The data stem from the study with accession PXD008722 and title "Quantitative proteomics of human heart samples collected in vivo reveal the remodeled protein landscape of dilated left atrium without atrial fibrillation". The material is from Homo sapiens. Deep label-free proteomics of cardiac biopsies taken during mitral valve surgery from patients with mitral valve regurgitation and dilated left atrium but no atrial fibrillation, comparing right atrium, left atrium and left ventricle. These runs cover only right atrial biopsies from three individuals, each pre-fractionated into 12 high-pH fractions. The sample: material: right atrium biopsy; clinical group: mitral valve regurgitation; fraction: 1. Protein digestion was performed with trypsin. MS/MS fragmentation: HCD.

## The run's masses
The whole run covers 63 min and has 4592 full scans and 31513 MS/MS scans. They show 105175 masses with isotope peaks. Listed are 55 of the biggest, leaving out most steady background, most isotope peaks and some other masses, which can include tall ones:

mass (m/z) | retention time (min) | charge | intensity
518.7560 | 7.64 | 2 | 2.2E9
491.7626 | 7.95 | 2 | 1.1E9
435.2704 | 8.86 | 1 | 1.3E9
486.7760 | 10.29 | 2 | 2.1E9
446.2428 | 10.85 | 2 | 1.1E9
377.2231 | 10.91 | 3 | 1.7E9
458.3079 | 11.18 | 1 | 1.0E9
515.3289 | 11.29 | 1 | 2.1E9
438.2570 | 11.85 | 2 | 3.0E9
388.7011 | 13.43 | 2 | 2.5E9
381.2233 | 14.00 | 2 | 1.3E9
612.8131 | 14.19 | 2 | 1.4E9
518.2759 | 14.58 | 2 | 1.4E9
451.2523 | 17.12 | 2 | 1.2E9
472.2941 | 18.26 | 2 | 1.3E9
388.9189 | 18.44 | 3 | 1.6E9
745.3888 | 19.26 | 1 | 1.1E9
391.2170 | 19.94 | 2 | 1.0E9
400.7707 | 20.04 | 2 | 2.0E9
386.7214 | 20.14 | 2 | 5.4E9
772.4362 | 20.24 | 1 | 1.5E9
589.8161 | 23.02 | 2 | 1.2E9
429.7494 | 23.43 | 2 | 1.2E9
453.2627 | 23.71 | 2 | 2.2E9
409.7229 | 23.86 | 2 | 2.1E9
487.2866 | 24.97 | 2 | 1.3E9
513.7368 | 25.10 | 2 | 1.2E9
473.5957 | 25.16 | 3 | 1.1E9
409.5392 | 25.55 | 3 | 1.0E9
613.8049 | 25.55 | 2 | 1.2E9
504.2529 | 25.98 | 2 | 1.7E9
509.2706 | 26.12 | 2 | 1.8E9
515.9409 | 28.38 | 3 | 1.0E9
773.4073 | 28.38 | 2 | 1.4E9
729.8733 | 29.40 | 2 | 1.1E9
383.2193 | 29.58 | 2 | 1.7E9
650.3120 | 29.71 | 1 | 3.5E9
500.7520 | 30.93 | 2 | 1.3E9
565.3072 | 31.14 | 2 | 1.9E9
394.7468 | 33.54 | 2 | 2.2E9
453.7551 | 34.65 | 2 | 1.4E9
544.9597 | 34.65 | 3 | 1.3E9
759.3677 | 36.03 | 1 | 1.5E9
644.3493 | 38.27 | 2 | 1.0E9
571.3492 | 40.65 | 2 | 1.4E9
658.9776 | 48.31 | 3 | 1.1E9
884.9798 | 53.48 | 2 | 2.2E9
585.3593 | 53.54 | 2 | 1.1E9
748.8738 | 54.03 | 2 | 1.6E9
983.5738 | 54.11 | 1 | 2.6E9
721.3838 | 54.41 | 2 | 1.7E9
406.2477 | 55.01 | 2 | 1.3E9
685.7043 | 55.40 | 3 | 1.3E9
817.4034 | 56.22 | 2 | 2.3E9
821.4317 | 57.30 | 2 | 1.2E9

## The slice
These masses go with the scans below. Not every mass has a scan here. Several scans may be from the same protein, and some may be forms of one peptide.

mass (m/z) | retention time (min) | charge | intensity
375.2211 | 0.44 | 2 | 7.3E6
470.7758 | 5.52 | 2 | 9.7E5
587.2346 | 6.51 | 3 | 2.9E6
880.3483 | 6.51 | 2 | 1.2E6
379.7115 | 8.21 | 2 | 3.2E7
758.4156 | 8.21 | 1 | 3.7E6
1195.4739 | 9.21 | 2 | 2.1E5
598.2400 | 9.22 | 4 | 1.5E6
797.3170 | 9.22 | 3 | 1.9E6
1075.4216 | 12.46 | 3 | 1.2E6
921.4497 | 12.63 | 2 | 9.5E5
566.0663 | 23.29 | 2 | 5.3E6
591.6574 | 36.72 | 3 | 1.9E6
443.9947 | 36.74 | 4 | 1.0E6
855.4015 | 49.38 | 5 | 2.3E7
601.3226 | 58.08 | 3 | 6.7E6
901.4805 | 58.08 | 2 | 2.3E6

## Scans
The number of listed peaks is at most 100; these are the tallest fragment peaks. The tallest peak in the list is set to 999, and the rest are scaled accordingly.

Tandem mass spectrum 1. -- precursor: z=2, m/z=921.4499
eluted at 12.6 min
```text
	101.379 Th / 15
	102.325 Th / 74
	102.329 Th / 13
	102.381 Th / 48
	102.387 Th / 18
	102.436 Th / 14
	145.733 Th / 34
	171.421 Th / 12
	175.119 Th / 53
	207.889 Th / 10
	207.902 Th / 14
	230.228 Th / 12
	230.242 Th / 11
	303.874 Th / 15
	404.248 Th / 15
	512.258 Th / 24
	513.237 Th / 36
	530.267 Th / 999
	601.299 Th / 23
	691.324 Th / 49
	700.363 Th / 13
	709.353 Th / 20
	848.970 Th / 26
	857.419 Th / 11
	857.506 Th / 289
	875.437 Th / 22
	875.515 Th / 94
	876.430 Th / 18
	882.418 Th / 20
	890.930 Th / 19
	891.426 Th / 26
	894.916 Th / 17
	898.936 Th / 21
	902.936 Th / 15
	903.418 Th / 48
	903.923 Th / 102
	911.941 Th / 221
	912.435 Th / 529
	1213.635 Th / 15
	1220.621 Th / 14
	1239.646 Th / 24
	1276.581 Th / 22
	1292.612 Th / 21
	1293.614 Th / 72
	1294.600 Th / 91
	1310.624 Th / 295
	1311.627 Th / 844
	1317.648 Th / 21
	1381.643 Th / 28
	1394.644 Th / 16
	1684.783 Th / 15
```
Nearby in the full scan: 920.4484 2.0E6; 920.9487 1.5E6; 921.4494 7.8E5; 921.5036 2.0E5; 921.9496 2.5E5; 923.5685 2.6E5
Candidate peptides:
1. QSTIVC[Carbamidomethyl]HNRVDPNGSR with an M+2 precursor 60%
2. other 40%
Peak annotations:
175.119 → y1
512.258 → y5-H2O
513.237 → y5-NH3
530.267 → y5
911.941 → precursor-NH3 2+
1292.612 → b11-H2O
1293.614 → b11-NH3
1310.624 → b11
1311.627 → b11 M+1

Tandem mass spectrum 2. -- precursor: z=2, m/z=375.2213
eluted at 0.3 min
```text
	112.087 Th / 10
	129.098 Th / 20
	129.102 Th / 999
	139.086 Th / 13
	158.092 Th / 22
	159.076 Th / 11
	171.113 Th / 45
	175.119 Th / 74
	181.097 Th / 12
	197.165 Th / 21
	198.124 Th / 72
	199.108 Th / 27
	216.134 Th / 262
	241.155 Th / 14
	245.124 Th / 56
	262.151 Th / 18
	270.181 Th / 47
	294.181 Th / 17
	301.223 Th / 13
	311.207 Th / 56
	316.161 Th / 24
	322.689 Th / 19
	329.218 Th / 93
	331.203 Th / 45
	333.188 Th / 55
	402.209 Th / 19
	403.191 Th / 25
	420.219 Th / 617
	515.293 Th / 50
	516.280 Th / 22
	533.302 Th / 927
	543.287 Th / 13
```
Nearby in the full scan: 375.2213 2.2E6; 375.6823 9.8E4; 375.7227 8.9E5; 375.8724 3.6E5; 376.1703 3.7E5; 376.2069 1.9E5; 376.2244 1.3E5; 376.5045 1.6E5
Candidate peptides:
1. SKISASR with an M+1 precursor 99%
Peak annotations:
112.087 → immonium R-NH3
158.092 → y1-NH3
159.076 → int(SA)
175.119 → y1
198.124 → b2-H2O
199.108 → b2-NH3
216.134 → b2
245.124 → y2-NH3
262.151 → y2
301.223 → a3
311.207 → b3-H2O
316.161 → y3-NH3
322.689 → y6-NH3 2+
329.218 → b3
331.203 → y6 2+
333.188 → y3
402.209 → y4-H2O
403.191 → y4-NH3
420.219 → y4
515.293 → y5-H2O
516.280 → y5-NH3
533.302 → y5

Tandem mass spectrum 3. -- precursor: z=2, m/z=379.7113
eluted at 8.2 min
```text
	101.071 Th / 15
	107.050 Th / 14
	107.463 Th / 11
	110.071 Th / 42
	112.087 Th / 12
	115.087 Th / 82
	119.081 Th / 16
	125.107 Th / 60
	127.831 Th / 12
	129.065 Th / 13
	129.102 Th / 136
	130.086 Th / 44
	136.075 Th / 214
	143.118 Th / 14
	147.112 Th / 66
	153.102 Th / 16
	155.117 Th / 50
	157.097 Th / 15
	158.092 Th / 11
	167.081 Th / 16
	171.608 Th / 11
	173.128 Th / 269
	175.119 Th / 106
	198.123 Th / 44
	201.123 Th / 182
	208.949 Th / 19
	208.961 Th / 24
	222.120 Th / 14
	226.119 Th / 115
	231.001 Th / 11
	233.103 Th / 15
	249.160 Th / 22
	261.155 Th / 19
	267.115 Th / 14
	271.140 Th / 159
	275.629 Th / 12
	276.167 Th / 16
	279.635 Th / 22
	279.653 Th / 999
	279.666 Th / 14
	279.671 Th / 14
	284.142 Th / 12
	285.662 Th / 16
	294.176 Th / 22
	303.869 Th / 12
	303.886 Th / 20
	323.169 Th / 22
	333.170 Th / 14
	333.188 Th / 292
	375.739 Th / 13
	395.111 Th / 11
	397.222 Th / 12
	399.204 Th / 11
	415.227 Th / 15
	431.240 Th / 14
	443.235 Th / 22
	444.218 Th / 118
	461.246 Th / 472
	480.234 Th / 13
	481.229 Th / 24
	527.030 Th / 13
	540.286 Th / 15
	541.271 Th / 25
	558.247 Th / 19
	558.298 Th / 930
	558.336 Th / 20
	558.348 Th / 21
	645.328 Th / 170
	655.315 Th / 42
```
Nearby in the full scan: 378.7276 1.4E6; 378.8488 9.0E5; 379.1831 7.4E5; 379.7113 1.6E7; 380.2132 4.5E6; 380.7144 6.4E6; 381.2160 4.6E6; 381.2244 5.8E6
Candidate peptides:
1. LSPQGTR 99%
Peak annotations:
101.071 → immonium Q
112.087 → immonium R-NH3
158.092 → y1-NH3
173.128 → a2
175.119 → y1
198.123 → int(PQ-CO)
201.123 → b2
222.120 → y4-H2O 2+
226.119 → int(PQ)
271.140 → y5-NH3 2+
276.167 → y2
279.653 → y5 2+
323.169 → y6 2+
333.188 → y3
443.235 → y4-H2O
444.218 → y4-NH3
461.246 → y4
540.286 → y5-H2O
541.271 → y5-NH3
558.298 → y5
645.328 → y6

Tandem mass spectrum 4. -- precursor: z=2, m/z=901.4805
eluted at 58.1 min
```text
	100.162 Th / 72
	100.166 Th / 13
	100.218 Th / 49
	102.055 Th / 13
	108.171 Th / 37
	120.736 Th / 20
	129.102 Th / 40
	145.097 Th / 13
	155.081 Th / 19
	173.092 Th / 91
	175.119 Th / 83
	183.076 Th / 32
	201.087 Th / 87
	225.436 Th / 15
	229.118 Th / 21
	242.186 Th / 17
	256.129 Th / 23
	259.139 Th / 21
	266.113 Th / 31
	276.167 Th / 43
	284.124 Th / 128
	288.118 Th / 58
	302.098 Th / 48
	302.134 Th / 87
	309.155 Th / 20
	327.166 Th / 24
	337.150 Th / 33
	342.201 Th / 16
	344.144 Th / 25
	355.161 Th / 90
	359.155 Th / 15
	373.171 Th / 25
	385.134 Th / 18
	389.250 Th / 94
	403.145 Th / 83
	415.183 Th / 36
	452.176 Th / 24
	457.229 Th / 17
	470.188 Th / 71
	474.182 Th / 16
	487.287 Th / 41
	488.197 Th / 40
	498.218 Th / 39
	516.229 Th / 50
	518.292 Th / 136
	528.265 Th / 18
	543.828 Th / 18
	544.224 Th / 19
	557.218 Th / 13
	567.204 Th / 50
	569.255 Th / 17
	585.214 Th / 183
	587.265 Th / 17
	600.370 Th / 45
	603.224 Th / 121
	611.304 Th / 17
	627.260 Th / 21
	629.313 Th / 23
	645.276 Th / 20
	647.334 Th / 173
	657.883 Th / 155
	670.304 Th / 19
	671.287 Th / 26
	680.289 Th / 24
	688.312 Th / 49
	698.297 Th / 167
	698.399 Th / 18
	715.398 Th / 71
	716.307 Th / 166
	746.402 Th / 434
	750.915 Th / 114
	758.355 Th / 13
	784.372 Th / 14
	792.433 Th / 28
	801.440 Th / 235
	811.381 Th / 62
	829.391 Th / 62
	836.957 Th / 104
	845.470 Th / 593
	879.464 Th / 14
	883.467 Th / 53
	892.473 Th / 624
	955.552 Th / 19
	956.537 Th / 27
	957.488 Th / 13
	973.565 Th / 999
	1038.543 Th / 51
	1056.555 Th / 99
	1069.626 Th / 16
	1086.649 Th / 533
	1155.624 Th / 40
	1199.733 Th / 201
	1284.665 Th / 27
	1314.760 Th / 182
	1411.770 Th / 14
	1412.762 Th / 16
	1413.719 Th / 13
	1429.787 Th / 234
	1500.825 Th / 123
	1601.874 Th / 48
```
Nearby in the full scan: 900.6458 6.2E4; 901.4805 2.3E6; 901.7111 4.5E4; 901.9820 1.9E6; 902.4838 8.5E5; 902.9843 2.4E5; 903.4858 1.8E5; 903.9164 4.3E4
Candidate peptides:
1. EATADDLIKVVEELTR 99%
Peak annotations:
102.055 → a1
173.092 → a2
175.119 → y1
183.076 → b2-H2O
201.087 → b2
229.118 → int(DL)
242.186 → int(IK)
259.139 → y2-NH3
276.167 → y2
284.124 → b3-H2O
288.118 → int(TAD)
302.098 → int(ADD)
302.134 → b3
342.201 → int(DLI)
344.144 → int(DDL)
355.161 → b4-H2O
359.155 → int(ATAD)
373.171 → b4
389.250 → y3
403.145 → int(TADD)
415.183 → int(ADDL)
457.229 → int(DDLI)
470.188 → b5-H2O
487.287 → y8 2+
488.197 → b5
518.292 → y4
543.828 → y9 2+
585.214 → b6-H2O
600.370 → y10 2+
603.224 → b6
647.334 → y5
657.883 → y11 2+
688.312 → a7
698.297 → b7-H2O
715.398 → y12 2+
716.307 → b7
746.402 → y6
750.915 → y13 2+
792.433 → y14-H2O 2+
801.440 → y14 2+
811.381 → b8-H2O
829.391 → b8
836.957 → y15 2+
845.470 → y7
892.473 → precursor-H2O 2+
955.552 → y8-H2O
956.537 → y8-NH3
957.488 → b9
973.565 → y8
1038.543 → b10-H2O
1056.555 → b10
1069.626 → y9-NH3
1086.649 → y9
1155.624 → b11
1199.733 → y10
1284.665 → b12
1314.760 → y11
1411.770 → y12-H2O
1412.762 → y12-NH3
1413.719 → b13
1429.787 → y12
1500.825 → y13
1601.874 → y14

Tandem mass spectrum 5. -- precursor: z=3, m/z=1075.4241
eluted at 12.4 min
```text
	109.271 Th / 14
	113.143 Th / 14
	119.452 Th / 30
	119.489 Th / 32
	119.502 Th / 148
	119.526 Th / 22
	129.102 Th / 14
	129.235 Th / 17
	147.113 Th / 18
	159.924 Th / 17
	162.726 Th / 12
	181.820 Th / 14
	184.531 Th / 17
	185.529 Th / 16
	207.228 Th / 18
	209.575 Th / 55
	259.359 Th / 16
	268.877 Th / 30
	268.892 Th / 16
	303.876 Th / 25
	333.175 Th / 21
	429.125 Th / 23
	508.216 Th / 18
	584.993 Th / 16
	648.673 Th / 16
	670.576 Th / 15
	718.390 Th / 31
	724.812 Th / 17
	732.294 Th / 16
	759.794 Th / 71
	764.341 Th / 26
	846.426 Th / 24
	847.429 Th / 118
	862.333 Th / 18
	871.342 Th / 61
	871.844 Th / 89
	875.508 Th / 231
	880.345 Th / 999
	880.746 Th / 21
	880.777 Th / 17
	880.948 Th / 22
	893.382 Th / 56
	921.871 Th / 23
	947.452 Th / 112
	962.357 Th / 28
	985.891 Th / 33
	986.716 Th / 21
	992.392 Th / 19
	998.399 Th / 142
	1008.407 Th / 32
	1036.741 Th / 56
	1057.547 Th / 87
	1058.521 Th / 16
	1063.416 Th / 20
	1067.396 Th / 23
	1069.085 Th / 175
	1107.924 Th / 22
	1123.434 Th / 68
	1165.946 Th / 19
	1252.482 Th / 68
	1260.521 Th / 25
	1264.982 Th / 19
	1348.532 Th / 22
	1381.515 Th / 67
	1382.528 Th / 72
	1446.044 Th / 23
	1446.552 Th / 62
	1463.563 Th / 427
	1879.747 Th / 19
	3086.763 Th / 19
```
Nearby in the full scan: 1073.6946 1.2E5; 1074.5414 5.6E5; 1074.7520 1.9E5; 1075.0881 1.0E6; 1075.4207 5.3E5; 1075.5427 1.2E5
Candidate peptides:
1. DDSEEEKEKEEDPGSHEEDDESSEQGEK with an M+2 precursor 90%
Peak annotations:
129.102 → y1-H2O
147.113 → y1
333.175 → y3
429.125 → b4-H2O
508.216 → int(PGSHE)
732.294 → b12 2+
759.794 → y13 2+
764.341 → y7
871.342 → y16-H2O 2+
871.844 → y16-NH3 2+
880.345 → y16 2+
893.382 → y8
962.357 → b8
985.891 → b17 2+
1008.407 → y9
1069.085 → precursor-NH3 3+
1107.924 → b19 2+
1123.434 → y10
1252.482 → y11
1348.532 → b11
1381.515 → y12
1382.528 → y12 M+1
1446.552 → b12-NH3
1463.563 → b12

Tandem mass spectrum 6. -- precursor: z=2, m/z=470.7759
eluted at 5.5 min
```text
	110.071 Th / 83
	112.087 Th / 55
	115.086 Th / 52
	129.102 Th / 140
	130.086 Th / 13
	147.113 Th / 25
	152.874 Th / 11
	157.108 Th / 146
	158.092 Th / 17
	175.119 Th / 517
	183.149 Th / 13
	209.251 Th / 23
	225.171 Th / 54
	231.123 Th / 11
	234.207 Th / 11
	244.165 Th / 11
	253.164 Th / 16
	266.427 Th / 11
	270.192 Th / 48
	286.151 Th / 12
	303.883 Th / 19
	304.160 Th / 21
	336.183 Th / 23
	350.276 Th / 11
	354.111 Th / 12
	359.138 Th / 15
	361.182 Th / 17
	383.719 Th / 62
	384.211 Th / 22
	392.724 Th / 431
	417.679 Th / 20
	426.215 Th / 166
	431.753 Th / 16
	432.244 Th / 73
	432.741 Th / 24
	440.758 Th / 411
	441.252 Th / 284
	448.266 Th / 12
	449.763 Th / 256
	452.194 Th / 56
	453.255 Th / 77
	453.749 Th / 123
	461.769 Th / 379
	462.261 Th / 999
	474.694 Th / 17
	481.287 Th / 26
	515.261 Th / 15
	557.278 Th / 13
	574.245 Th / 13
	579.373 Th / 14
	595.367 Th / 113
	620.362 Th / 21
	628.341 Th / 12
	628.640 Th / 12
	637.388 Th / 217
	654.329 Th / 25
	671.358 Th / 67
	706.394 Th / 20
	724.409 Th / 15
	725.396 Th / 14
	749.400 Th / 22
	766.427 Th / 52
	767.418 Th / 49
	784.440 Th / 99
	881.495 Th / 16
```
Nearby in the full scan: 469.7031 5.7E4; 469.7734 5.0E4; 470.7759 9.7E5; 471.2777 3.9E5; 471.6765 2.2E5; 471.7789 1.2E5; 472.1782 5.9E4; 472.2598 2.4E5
Candidate peptides:
1. RLPNRER 95%
Peak annotations:
112.087 → immonium R-NH3
157.108 → y1-H2O
158.092 → y1-NH3
175.119 → y1
253.164 → b2-NH3
270.192 → b2
286.151 → y2-H2O
304.160 → y2
336.183 → y5 2+
383.719 → b6 2+
384.211 → y6-NH3 2+
392.724 → y6 2+
461.769 → precursor-H2O 2+
462.261 → precursor-NH3 2+
481.287 → b4
557.278 → y4-NH3
620.362 → b5-NH3
637.388 → b5
654.329 → y5-NH3
671.358 → y5
749.400 → b6-NH3
766.427 → b6
767.418 → y6-NH3
784.440 → y6

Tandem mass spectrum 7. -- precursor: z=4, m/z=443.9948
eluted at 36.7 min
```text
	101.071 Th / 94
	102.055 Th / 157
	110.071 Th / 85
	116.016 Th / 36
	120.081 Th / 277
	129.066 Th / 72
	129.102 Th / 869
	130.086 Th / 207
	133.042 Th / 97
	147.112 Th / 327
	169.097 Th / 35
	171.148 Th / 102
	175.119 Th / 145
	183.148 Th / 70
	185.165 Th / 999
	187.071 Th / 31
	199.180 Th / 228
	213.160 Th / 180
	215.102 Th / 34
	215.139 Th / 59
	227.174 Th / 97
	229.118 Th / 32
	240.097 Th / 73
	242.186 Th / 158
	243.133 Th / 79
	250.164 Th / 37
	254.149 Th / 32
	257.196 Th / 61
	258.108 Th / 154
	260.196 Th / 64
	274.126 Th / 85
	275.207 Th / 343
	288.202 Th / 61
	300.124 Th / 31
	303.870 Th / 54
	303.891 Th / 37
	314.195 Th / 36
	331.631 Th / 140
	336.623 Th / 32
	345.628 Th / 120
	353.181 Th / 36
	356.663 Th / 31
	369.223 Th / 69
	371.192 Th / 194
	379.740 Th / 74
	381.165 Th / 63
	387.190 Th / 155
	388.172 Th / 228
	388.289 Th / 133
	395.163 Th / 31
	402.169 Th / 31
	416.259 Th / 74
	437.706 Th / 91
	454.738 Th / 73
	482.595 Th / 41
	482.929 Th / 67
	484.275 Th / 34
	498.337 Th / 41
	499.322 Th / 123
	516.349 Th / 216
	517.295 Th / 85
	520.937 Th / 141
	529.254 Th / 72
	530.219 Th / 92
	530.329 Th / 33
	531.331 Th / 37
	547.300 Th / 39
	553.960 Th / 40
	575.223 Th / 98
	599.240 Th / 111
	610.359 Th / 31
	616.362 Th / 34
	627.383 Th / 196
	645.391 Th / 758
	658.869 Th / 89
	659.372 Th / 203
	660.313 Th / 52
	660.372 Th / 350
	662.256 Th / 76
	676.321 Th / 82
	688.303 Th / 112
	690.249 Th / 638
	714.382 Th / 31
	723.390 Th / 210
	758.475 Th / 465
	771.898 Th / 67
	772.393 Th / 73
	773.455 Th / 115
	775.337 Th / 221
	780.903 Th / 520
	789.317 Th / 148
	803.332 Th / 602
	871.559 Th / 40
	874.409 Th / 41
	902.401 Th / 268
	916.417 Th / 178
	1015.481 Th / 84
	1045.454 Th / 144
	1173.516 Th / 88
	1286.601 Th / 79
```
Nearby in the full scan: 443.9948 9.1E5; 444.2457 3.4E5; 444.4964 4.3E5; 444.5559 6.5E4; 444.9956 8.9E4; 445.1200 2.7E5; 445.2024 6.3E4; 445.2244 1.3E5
Candidate peptides:
1. LVDEREC[Carbamidomethyl]LLEQIKK 99%
Peak annotations:
101.071 → immonium Q
102.055 → immonium E
129.102 → y1-H2O
130.086 → y1-NH3
133.042 → immonium C(cam)
147.112 → y1
185.165 → a2
213.160 → b2
250.164 → y4-NH3 2+
257.196 → y2-H2O
275.207 → y2
314.195 → y5-H2O 2+
353.181 → int(LEQ-H2O)
371.192 → int(LEQ)
379.740 → y6 2+
388.289 → y3
482.595 → y11 3+
482.929 → y11 3+ M+1
484.275 → int(LLEQ)
498.337 → y4-H2O
499.322 → y4-NH3
516.349 → y4
520.937 → y12 3+
530.219 → int(DERE)
553.960 → y13 3+
575.223 → int(EREC[Carbamidomethyl])
627.383 → y5-H2O
645.391 → y5
658.869 → y10 2+
714.382 → y11-H2O 2+
723.390 → y11 2+
758.475 → y6
771.898 → y12-H2O 2+
772.393 → y12-NH3 2+
780.903 → y12 2+
871.559 → y7
874.409 → a7
902.401 → b7
1015.481 → b8

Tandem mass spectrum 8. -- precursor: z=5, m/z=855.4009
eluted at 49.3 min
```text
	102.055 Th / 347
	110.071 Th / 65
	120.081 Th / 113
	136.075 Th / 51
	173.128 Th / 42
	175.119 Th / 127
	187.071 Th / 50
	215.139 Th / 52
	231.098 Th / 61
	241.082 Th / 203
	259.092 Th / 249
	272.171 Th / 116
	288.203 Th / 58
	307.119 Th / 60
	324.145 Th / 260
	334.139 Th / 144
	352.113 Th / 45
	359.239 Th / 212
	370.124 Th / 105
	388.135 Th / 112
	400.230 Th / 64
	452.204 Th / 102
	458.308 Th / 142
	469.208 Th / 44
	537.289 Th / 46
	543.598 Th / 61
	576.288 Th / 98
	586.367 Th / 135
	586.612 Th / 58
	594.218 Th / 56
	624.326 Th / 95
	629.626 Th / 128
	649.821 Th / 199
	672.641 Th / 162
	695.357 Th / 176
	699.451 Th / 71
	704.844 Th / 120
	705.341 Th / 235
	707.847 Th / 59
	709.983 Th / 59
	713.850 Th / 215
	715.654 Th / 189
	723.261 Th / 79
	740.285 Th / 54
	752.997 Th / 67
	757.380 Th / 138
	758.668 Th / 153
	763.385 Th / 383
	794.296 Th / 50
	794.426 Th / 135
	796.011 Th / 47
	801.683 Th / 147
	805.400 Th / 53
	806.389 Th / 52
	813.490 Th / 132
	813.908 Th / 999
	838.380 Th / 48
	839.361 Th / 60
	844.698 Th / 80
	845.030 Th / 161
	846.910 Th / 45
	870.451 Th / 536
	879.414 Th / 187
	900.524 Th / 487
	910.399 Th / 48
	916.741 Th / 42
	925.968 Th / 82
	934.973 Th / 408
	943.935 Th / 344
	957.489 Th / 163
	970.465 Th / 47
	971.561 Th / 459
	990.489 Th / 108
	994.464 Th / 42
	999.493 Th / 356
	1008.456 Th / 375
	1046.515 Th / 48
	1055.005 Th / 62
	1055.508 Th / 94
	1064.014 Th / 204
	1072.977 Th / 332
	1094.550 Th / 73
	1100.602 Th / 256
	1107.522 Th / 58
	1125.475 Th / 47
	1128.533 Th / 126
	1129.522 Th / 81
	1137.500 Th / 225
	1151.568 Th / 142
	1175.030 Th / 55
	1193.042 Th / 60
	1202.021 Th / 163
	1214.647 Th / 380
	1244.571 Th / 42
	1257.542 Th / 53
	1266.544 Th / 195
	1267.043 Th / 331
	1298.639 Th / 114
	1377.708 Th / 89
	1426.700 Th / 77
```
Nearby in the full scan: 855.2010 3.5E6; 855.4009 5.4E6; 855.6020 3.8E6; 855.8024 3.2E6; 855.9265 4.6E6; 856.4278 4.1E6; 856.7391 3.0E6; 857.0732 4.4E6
Candidate peptides:
1. WHQGPQHVHHGLVDEEEEEEEITVQFGHYVASHQPR with an M+2 precursor 99%
Peak annotations:
102.055 → immonium E
110.071 → immonium H
120.081 → immonium F
136.075 → immonium Y
175.119 → y1
215.139 → int(IT)
231.098 → int(EE-CO)
241.082 → int(EE-H2O)
259.092 → int(EE)
272.171 → y2
324.145 → b2
370.124 → int(EEE-H2O)
388.135 → int(EEE)
400.230 → y3
452.204 → b3
537.289 → y4
543.598 → b14 3+
576.288 → y10 2+
586.612 → b15 3+
624.326 → y5
629.626 → b16 3+
649.821 → y11 2+
672.641 → b17 3+
695.357 → y6
704.844 → y12-H2O 2+
705.341 → y12-NH3 2+
707.847 → b12 2+
713.850 → y12 2+
715.654 → b18 3+
757.380 → b13 2+
758.668 → b19 3+
763.385 → y13 2+
794.426 → y7
801.683 → b20 3+
805.400 → y14-NH3 2+
813.908 → y14 2+
844.698 → b21 3+
845.030 → b21 3+ M+1
870.451 → y15 2+
879.414 → b15 2+
925.968 → y16-H2O 2+
934.973 → y16 2+
943.935 → b16 2+
957.489 → y8
970.465 → b8
990.489 → y17-H2O 2+
999.493 → y17 2+
1008.456 → b17 2+
1055.005 → y18-H2O 2+
1055.508 → y18-H2O 2+ M+1
1064.014 → y18 2+
1072.977 → b18 2+
1094.550 → y9
1107.522 → b9
1128.533 → y19 2+
1137.500 → b19 2+
1151.568 → y10
1202.021 → b20 2+
1244.571 → b10
1257.542 → b21-H2O 2+
1266.544 → b21 2+
1267.043 → b21 2+ M+1
1298.639 → y11
1426.700 → y12

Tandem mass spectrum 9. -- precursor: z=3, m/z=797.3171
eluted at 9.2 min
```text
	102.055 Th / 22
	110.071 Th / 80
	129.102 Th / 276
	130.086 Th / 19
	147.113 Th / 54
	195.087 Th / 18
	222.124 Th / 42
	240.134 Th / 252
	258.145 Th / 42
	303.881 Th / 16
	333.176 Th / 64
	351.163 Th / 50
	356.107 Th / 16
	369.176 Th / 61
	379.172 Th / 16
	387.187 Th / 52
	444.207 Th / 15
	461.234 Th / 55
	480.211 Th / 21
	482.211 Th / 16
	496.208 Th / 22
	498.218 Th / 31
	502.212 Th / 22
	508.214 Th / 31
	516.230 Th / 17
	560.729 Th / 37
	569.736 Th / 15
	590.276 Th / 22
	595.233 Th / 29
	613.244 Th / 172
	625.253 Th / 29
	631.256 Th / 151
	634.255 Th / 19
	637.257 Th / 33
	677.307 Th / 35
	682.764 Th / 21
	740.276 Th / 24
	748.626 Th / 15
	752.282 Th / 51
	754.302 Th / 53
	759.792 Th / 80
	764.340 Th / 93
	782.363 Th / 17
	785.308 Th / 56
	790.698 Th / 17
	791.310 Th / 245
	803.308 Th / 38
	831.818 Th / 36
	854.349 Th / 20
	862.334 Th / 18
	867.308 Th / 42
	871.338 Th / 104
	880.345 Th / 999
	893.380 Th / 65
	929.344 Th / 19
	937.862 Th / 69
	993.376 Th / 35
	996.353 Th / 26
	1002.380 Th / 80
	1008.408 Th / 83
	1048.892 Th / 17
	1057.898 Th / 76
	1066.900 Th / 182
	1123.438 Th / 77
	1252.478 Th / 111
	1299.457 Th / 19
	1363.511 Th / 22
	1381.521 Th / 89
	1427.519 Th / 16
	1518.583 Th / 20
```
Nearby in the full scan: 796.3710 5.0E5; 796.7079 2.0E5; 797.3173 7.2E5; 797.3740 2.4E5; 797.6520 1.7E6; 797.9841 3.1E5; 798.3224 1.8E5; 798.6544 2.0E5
Candidate peptides:
1. EKEEDPGSHEEDDESSEQGEK 99%
Peak annotations:
102.055 → a1
110.071 → immonium H
129.102 → y1-H2O
130.086 → y1-NH3
147.113 → y1
240.134 → b2-H2O
258.145 → b2
333.176 → y3
369.176 → b3-H2O
379.172 → int(PGSH)
387.187 → b3
444.207 → y4-NH3
461.234 → y4
496.208 → b9-H2O 2+
498.218 → b4-H2O
502.212 → int(KEED)
508.214 → int(PGSHE)
516.230 → b4
560.729 → b10-H2O 2+
569.736 → b10 2+
590.276 → y5
613.244 → b5-H2O
625.253 → b11-H2O 2+
631.256 → b5
634.255 → b11 2+
637.257 → int(PGSHEE)
677.307 → y6
682.764 → b12-H2O 2+
740.276 → b13-H2O 2+
754.302 → y20 3+
759.792 → y13 2+
764.340 → y7
791.310 → precursor-H2O 3+
803.308 → y14 2+
831.818 → y15 2+
854.349 → b8-H2O
871.338 → y16-H2O 2+
880.345 → y16 2+
893.380 → y8
929.344 → y17-NH3 2+
937.862 → y17 2+
993.376 → y18-H2O 2+
1002.380 → y18 2+
1008.408 → y9
1048.892 → b19-H2O 2+
1057.898 → b19 2+
1066.900 → y19 2+
1123.438 → y10
1252.478 → y11
1363.511 → y12-H2O
1381.521 → y12
1518.583 → y13

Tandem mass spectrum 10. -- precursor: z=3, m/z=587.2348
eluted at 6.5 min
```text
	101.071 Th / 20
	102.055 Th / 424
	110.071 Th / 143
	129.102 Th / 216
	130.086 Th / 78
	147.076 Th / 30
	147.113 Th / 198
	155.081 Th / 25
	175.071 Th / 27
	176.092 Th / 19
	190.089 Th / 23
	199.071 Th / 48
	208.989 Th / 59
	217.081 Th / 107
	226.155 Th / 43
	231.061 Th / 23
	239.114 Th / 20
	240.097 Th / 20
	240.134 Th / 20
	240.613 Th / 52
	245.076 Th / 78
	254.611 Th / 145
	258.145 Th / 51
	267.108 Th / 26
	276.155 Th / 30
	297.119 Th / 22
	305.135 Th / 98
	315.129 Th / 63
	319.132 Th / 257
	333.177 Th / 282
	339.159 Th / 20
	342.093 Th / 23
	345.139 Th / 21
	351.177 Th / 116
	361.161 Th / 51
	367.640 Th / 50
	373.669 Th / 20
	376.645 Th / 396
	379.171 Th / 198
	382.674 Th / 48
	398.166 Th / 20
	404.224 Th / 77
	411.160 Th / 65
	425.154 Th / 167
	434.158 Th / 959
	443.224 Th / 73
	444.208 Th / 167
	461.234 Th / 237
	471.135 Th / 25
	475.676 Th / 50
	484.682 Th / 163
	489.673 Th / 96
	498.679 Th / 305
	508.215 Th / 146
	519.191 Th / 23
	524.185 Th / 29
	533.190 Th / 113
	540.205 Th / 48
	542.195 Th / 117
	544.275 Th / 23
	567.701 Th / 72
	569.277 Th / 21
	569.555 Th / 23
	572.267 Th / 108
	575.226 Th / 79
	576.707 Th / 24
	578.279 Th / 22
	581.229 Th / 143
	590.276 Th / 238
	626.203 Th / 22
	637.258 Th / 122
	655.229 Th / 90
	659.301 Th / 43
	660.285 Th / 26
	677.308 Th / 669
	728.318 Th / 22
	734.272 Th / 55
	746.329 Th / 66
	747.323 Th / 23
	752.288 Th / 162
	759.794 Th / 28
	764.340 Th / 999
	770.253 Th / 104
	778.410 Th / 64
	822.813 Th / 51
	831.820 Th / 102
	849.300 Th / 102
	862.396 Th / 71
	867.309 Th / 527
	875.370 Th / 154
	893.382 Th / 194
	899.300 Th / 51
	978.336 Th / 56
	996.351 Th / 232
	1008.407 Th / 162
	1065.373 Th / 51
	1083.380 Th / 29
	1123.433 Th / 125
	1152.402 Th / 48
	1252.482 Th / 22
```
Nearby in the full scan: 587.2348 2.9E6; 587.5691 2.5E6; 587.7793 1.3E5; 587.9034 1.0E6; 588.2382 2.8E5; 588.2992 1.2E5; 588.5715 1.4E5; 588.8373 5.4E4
Against scan 9, this peptide measures about 630.25 Da lighter. Shared peaks include scan 9's y6, y7, y8, y9, y10, y11, y13 2+ and y15 2+. Moved by the same mass, divided by the ion's charge: that scan's b10 2+ to 254.611 (b5 2+ here), b11 2+ to 319.132 (b6 2+ here).
Candidate peptides:
1. PGSHEEDDESSEQGEK 99%
Peak annotations:
101.071 → immonium Q
102.055 → immonium E
110.071 → immonium H
129.102 → y1-H2O
130.086 → y1-NH3
147.076 → int(SS-CO)
147.113 → y1
155.081 → b2
175.071 → int(SS)
190.089 → b4 2+
199.071 → int(ES-H2O)
217.081 → int(ES)
231.061 → int(DD)
239.114 → int(HE-CO)
245.076 → int(ED)
254.611 → b5 2+
258.145 → y2-H2O
267.108 → int(HE)
276.155 → y2
297.119 → int(EQG-H2O)
315.129 → int(EQG)
319.132 → b6 2+
333.177 → y3
339.159 → y6 2+
345.139 → int(SEQ)
351.177 → a4
361.161 → b4-H2O
367.640 → b7-H2O 2+
373.669 → y7-H2O 2+
376.645 → b7 2+
379.171 → b4
382.674 → y7 2+
411.160 → int(GSHE)
425.154 → b8-H2O 2+
434.158 → b8 2+
443.224 → y4-H2O
444.208 → y4-NH3
461.234 → y4
489.673 → b9-H2O 2+
498.679 → b9 2+
508.215 → b5
533.190 → b10-H2O 2+
542.195 → b10 2+
572.267 → y5-H2O
576.707 → b11-H2O 2+
581.229 → precursor-H2O 3+
590.276 → y5
637.258 → b6
659.301 → y6-H2O
660.285 → y6-NH3
677.308 → y6
734.272 → b7-H2O
746.329 → y7-H2O
752.288 → b7
759.794 → y13 2+
764.340 → y7
822.813 → y15-H2O 2+
831.820 → y15 2+
849.300 → b8-H2O
867.309 → b8
875.370 → y8-H2O
893.382 → y8
978.336 → b9-H2O
996.351 → b9
1008.407 → y9
1065.373 → b10-H2O
1083.380 → b10
1123.433 → y10
1152.402 → b11-H2O
1252.482 → y11

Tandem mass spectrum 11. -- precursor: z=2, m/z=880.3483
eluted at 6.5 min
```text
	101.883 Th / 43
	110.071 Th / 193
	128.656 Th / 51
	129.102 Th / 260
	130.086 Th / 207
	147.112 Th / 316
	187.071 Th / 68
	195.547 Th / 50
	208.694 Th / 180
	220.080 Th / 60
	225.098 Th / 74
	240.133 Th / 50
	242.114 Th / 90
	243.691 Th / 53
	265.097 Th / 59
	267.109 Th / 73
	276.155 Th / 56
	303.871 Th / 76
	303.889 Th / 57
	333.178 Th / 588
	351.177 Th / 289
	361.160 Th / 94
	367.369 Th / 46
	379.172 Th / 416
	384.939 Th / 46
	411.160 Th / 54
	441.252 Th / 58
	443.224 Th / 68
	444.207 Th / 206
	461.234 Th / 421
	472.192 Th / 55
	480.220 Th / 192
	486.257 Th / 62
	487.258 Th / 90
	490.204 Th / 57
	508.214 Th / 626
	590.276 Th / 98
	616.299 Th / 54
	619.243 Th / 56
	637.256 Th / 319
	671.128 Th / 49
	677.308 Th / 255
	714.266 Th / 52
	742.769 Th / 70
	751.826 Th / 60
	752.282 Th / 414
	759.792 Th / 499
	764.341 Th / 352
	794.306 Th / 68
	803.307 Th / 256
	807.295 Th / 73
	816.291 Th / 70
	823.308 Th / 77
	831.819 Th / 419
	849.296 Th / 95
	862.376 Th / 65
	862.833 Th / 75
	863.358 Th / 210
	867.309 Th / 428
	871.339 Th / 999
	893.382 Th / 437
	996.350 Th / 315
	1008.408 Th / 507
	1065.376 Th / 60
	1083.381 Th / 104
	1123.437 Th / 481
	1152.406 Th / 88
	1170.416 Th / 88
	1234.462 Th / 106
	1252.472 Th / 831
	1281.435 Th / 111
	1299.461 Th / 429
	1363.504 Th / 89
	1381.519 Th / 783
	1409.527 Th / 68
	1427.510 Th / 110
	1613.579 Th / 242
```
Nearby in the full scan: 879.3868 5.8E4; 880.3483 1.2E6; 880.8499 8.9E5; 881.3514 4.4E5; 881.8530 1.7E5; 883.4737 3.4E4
The same neutral mass as scan 10, in a different charge state and at about the same time. Shared peaks include that scan's y6, y7, y8, y9, y10, y11, y13 2+ and y15 2+.
Candidate peptides:
1. PGSHEEDDESSEQGEK 99%
Peak annotations:
110.071 → immonium H
129.102 → y1-H2O
130.086 → y1-NH3
147.112 → y1
187.071 → int(GE)
225.098 → int(SH)
242.114 → b3
267.109 → int(HE)
276.155 → y2
333.178 → y3
351.177 → a4
361.160 → b4-H2O
379.172 → b4
411.160 → int(GSHE)
443.224 → y4-H2O
444.207 → y4-NH3
461.234 → y4
480.220 → a5
490.204 → b5-H2O
508.214 → b5
590.276 → y5
619.243 → b6-H2O
637.256 → b6
677.308 → y6
714.266 → b13 2+
742.769 → b14 2+
752.282 → b7
759.792 → y13 2+
764.341 → y7
794.306 → y14-H2O 2+
803.307 → y14 2+
807.295 → b15 2+
823.308 → y15-NH3 2+
831.819 → y15 2+
849.296 → b8-H2O
867.309 → b8
871.339 → precursor-H2O 2+
893.382 → y8
996.350 → b9
1008.408 → y9
1065.376 → b10-H2O
1083.381 → b10
1123.437 → y10
1152.406 → b11-H2O
1170.416 → b11
1234.462 → y11-H2O
1252.472 → y11
1281.435 → b12-H2O
1299.461 → b12
1363.504 → y12-H2O
1381.519 → y12
1427.510 → b13
1613.579 → b15

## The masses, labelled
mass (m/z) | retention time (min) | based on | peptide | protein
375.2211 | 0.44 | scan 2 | SKISASR with an M+1 precursor | TNNI3
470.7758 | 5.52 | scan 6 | RLPNRER | LRRFIP1
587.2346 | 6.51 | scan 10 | PGSHEEDDESSEQGEK | HRC
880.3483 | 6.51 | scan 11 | PGSHEEDDESSEQGEK | HRC
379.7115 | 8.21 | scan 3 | LSPQGTR | LTBP4
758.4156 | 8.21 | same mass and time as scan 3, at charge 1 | LSPQGTR | LTBP4
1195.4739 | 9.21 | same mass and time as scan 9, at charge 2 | EKEEDPGSHEEDDESSEQGEK | HRC
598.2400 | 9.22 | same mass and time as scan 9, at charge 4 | EKEEDPGSHEEDDESSEQGEK | HRC
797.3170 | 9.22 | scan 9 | EKEEDPGSHEEDDESSEQGEK | HRC
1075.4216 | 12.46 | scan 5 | DDSEEEKEKEEDPGSHEEDDESSEQGEK with an M+2 precursor | HRC
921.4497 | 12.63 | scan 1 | QSTIVC[Carbamidomethyl]HNRVDPNGSR with an M+2 precursor (uncertain) | DDB1, if the peptide is right
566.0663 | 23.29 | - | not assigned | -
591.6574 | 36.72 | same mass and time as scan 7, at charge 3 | LVDEREC[Carbamidomethyl]LLEQIKK | LRRFIP1
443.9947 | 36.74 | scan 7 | LVDEREC[Carbamidomethyl]LLEQIKK | LRRFIP1
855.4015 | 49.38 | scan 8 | WHQGPQHVHHGLVDEEEEEEEITVQFGHYVASHQPR with an M+2 precursor | HRC
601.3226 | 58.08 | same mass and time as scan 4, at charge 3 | EATADDLIKVVEELTR | DDB1
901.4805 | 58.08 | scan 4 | EATADDLIKVVEELTR | DDB1

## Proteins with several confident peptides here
- Scans 5, 8, 9, 10 and 11: 4 peptides of Sarcoplasmic reticulum histidine-rich calcium-binding protein (HRC, P23327). These scans cover residues 362-397 and 480-507 of its 699 residues.
- Scans 6 and 7: 2 peptides of Isoform 4 of Leucine-rich repeat flightless-interacting protein 1 (LRRFIP1, Q32MZ4-4). These scans cover residues 12-18 and 493-506 of its 640 residues.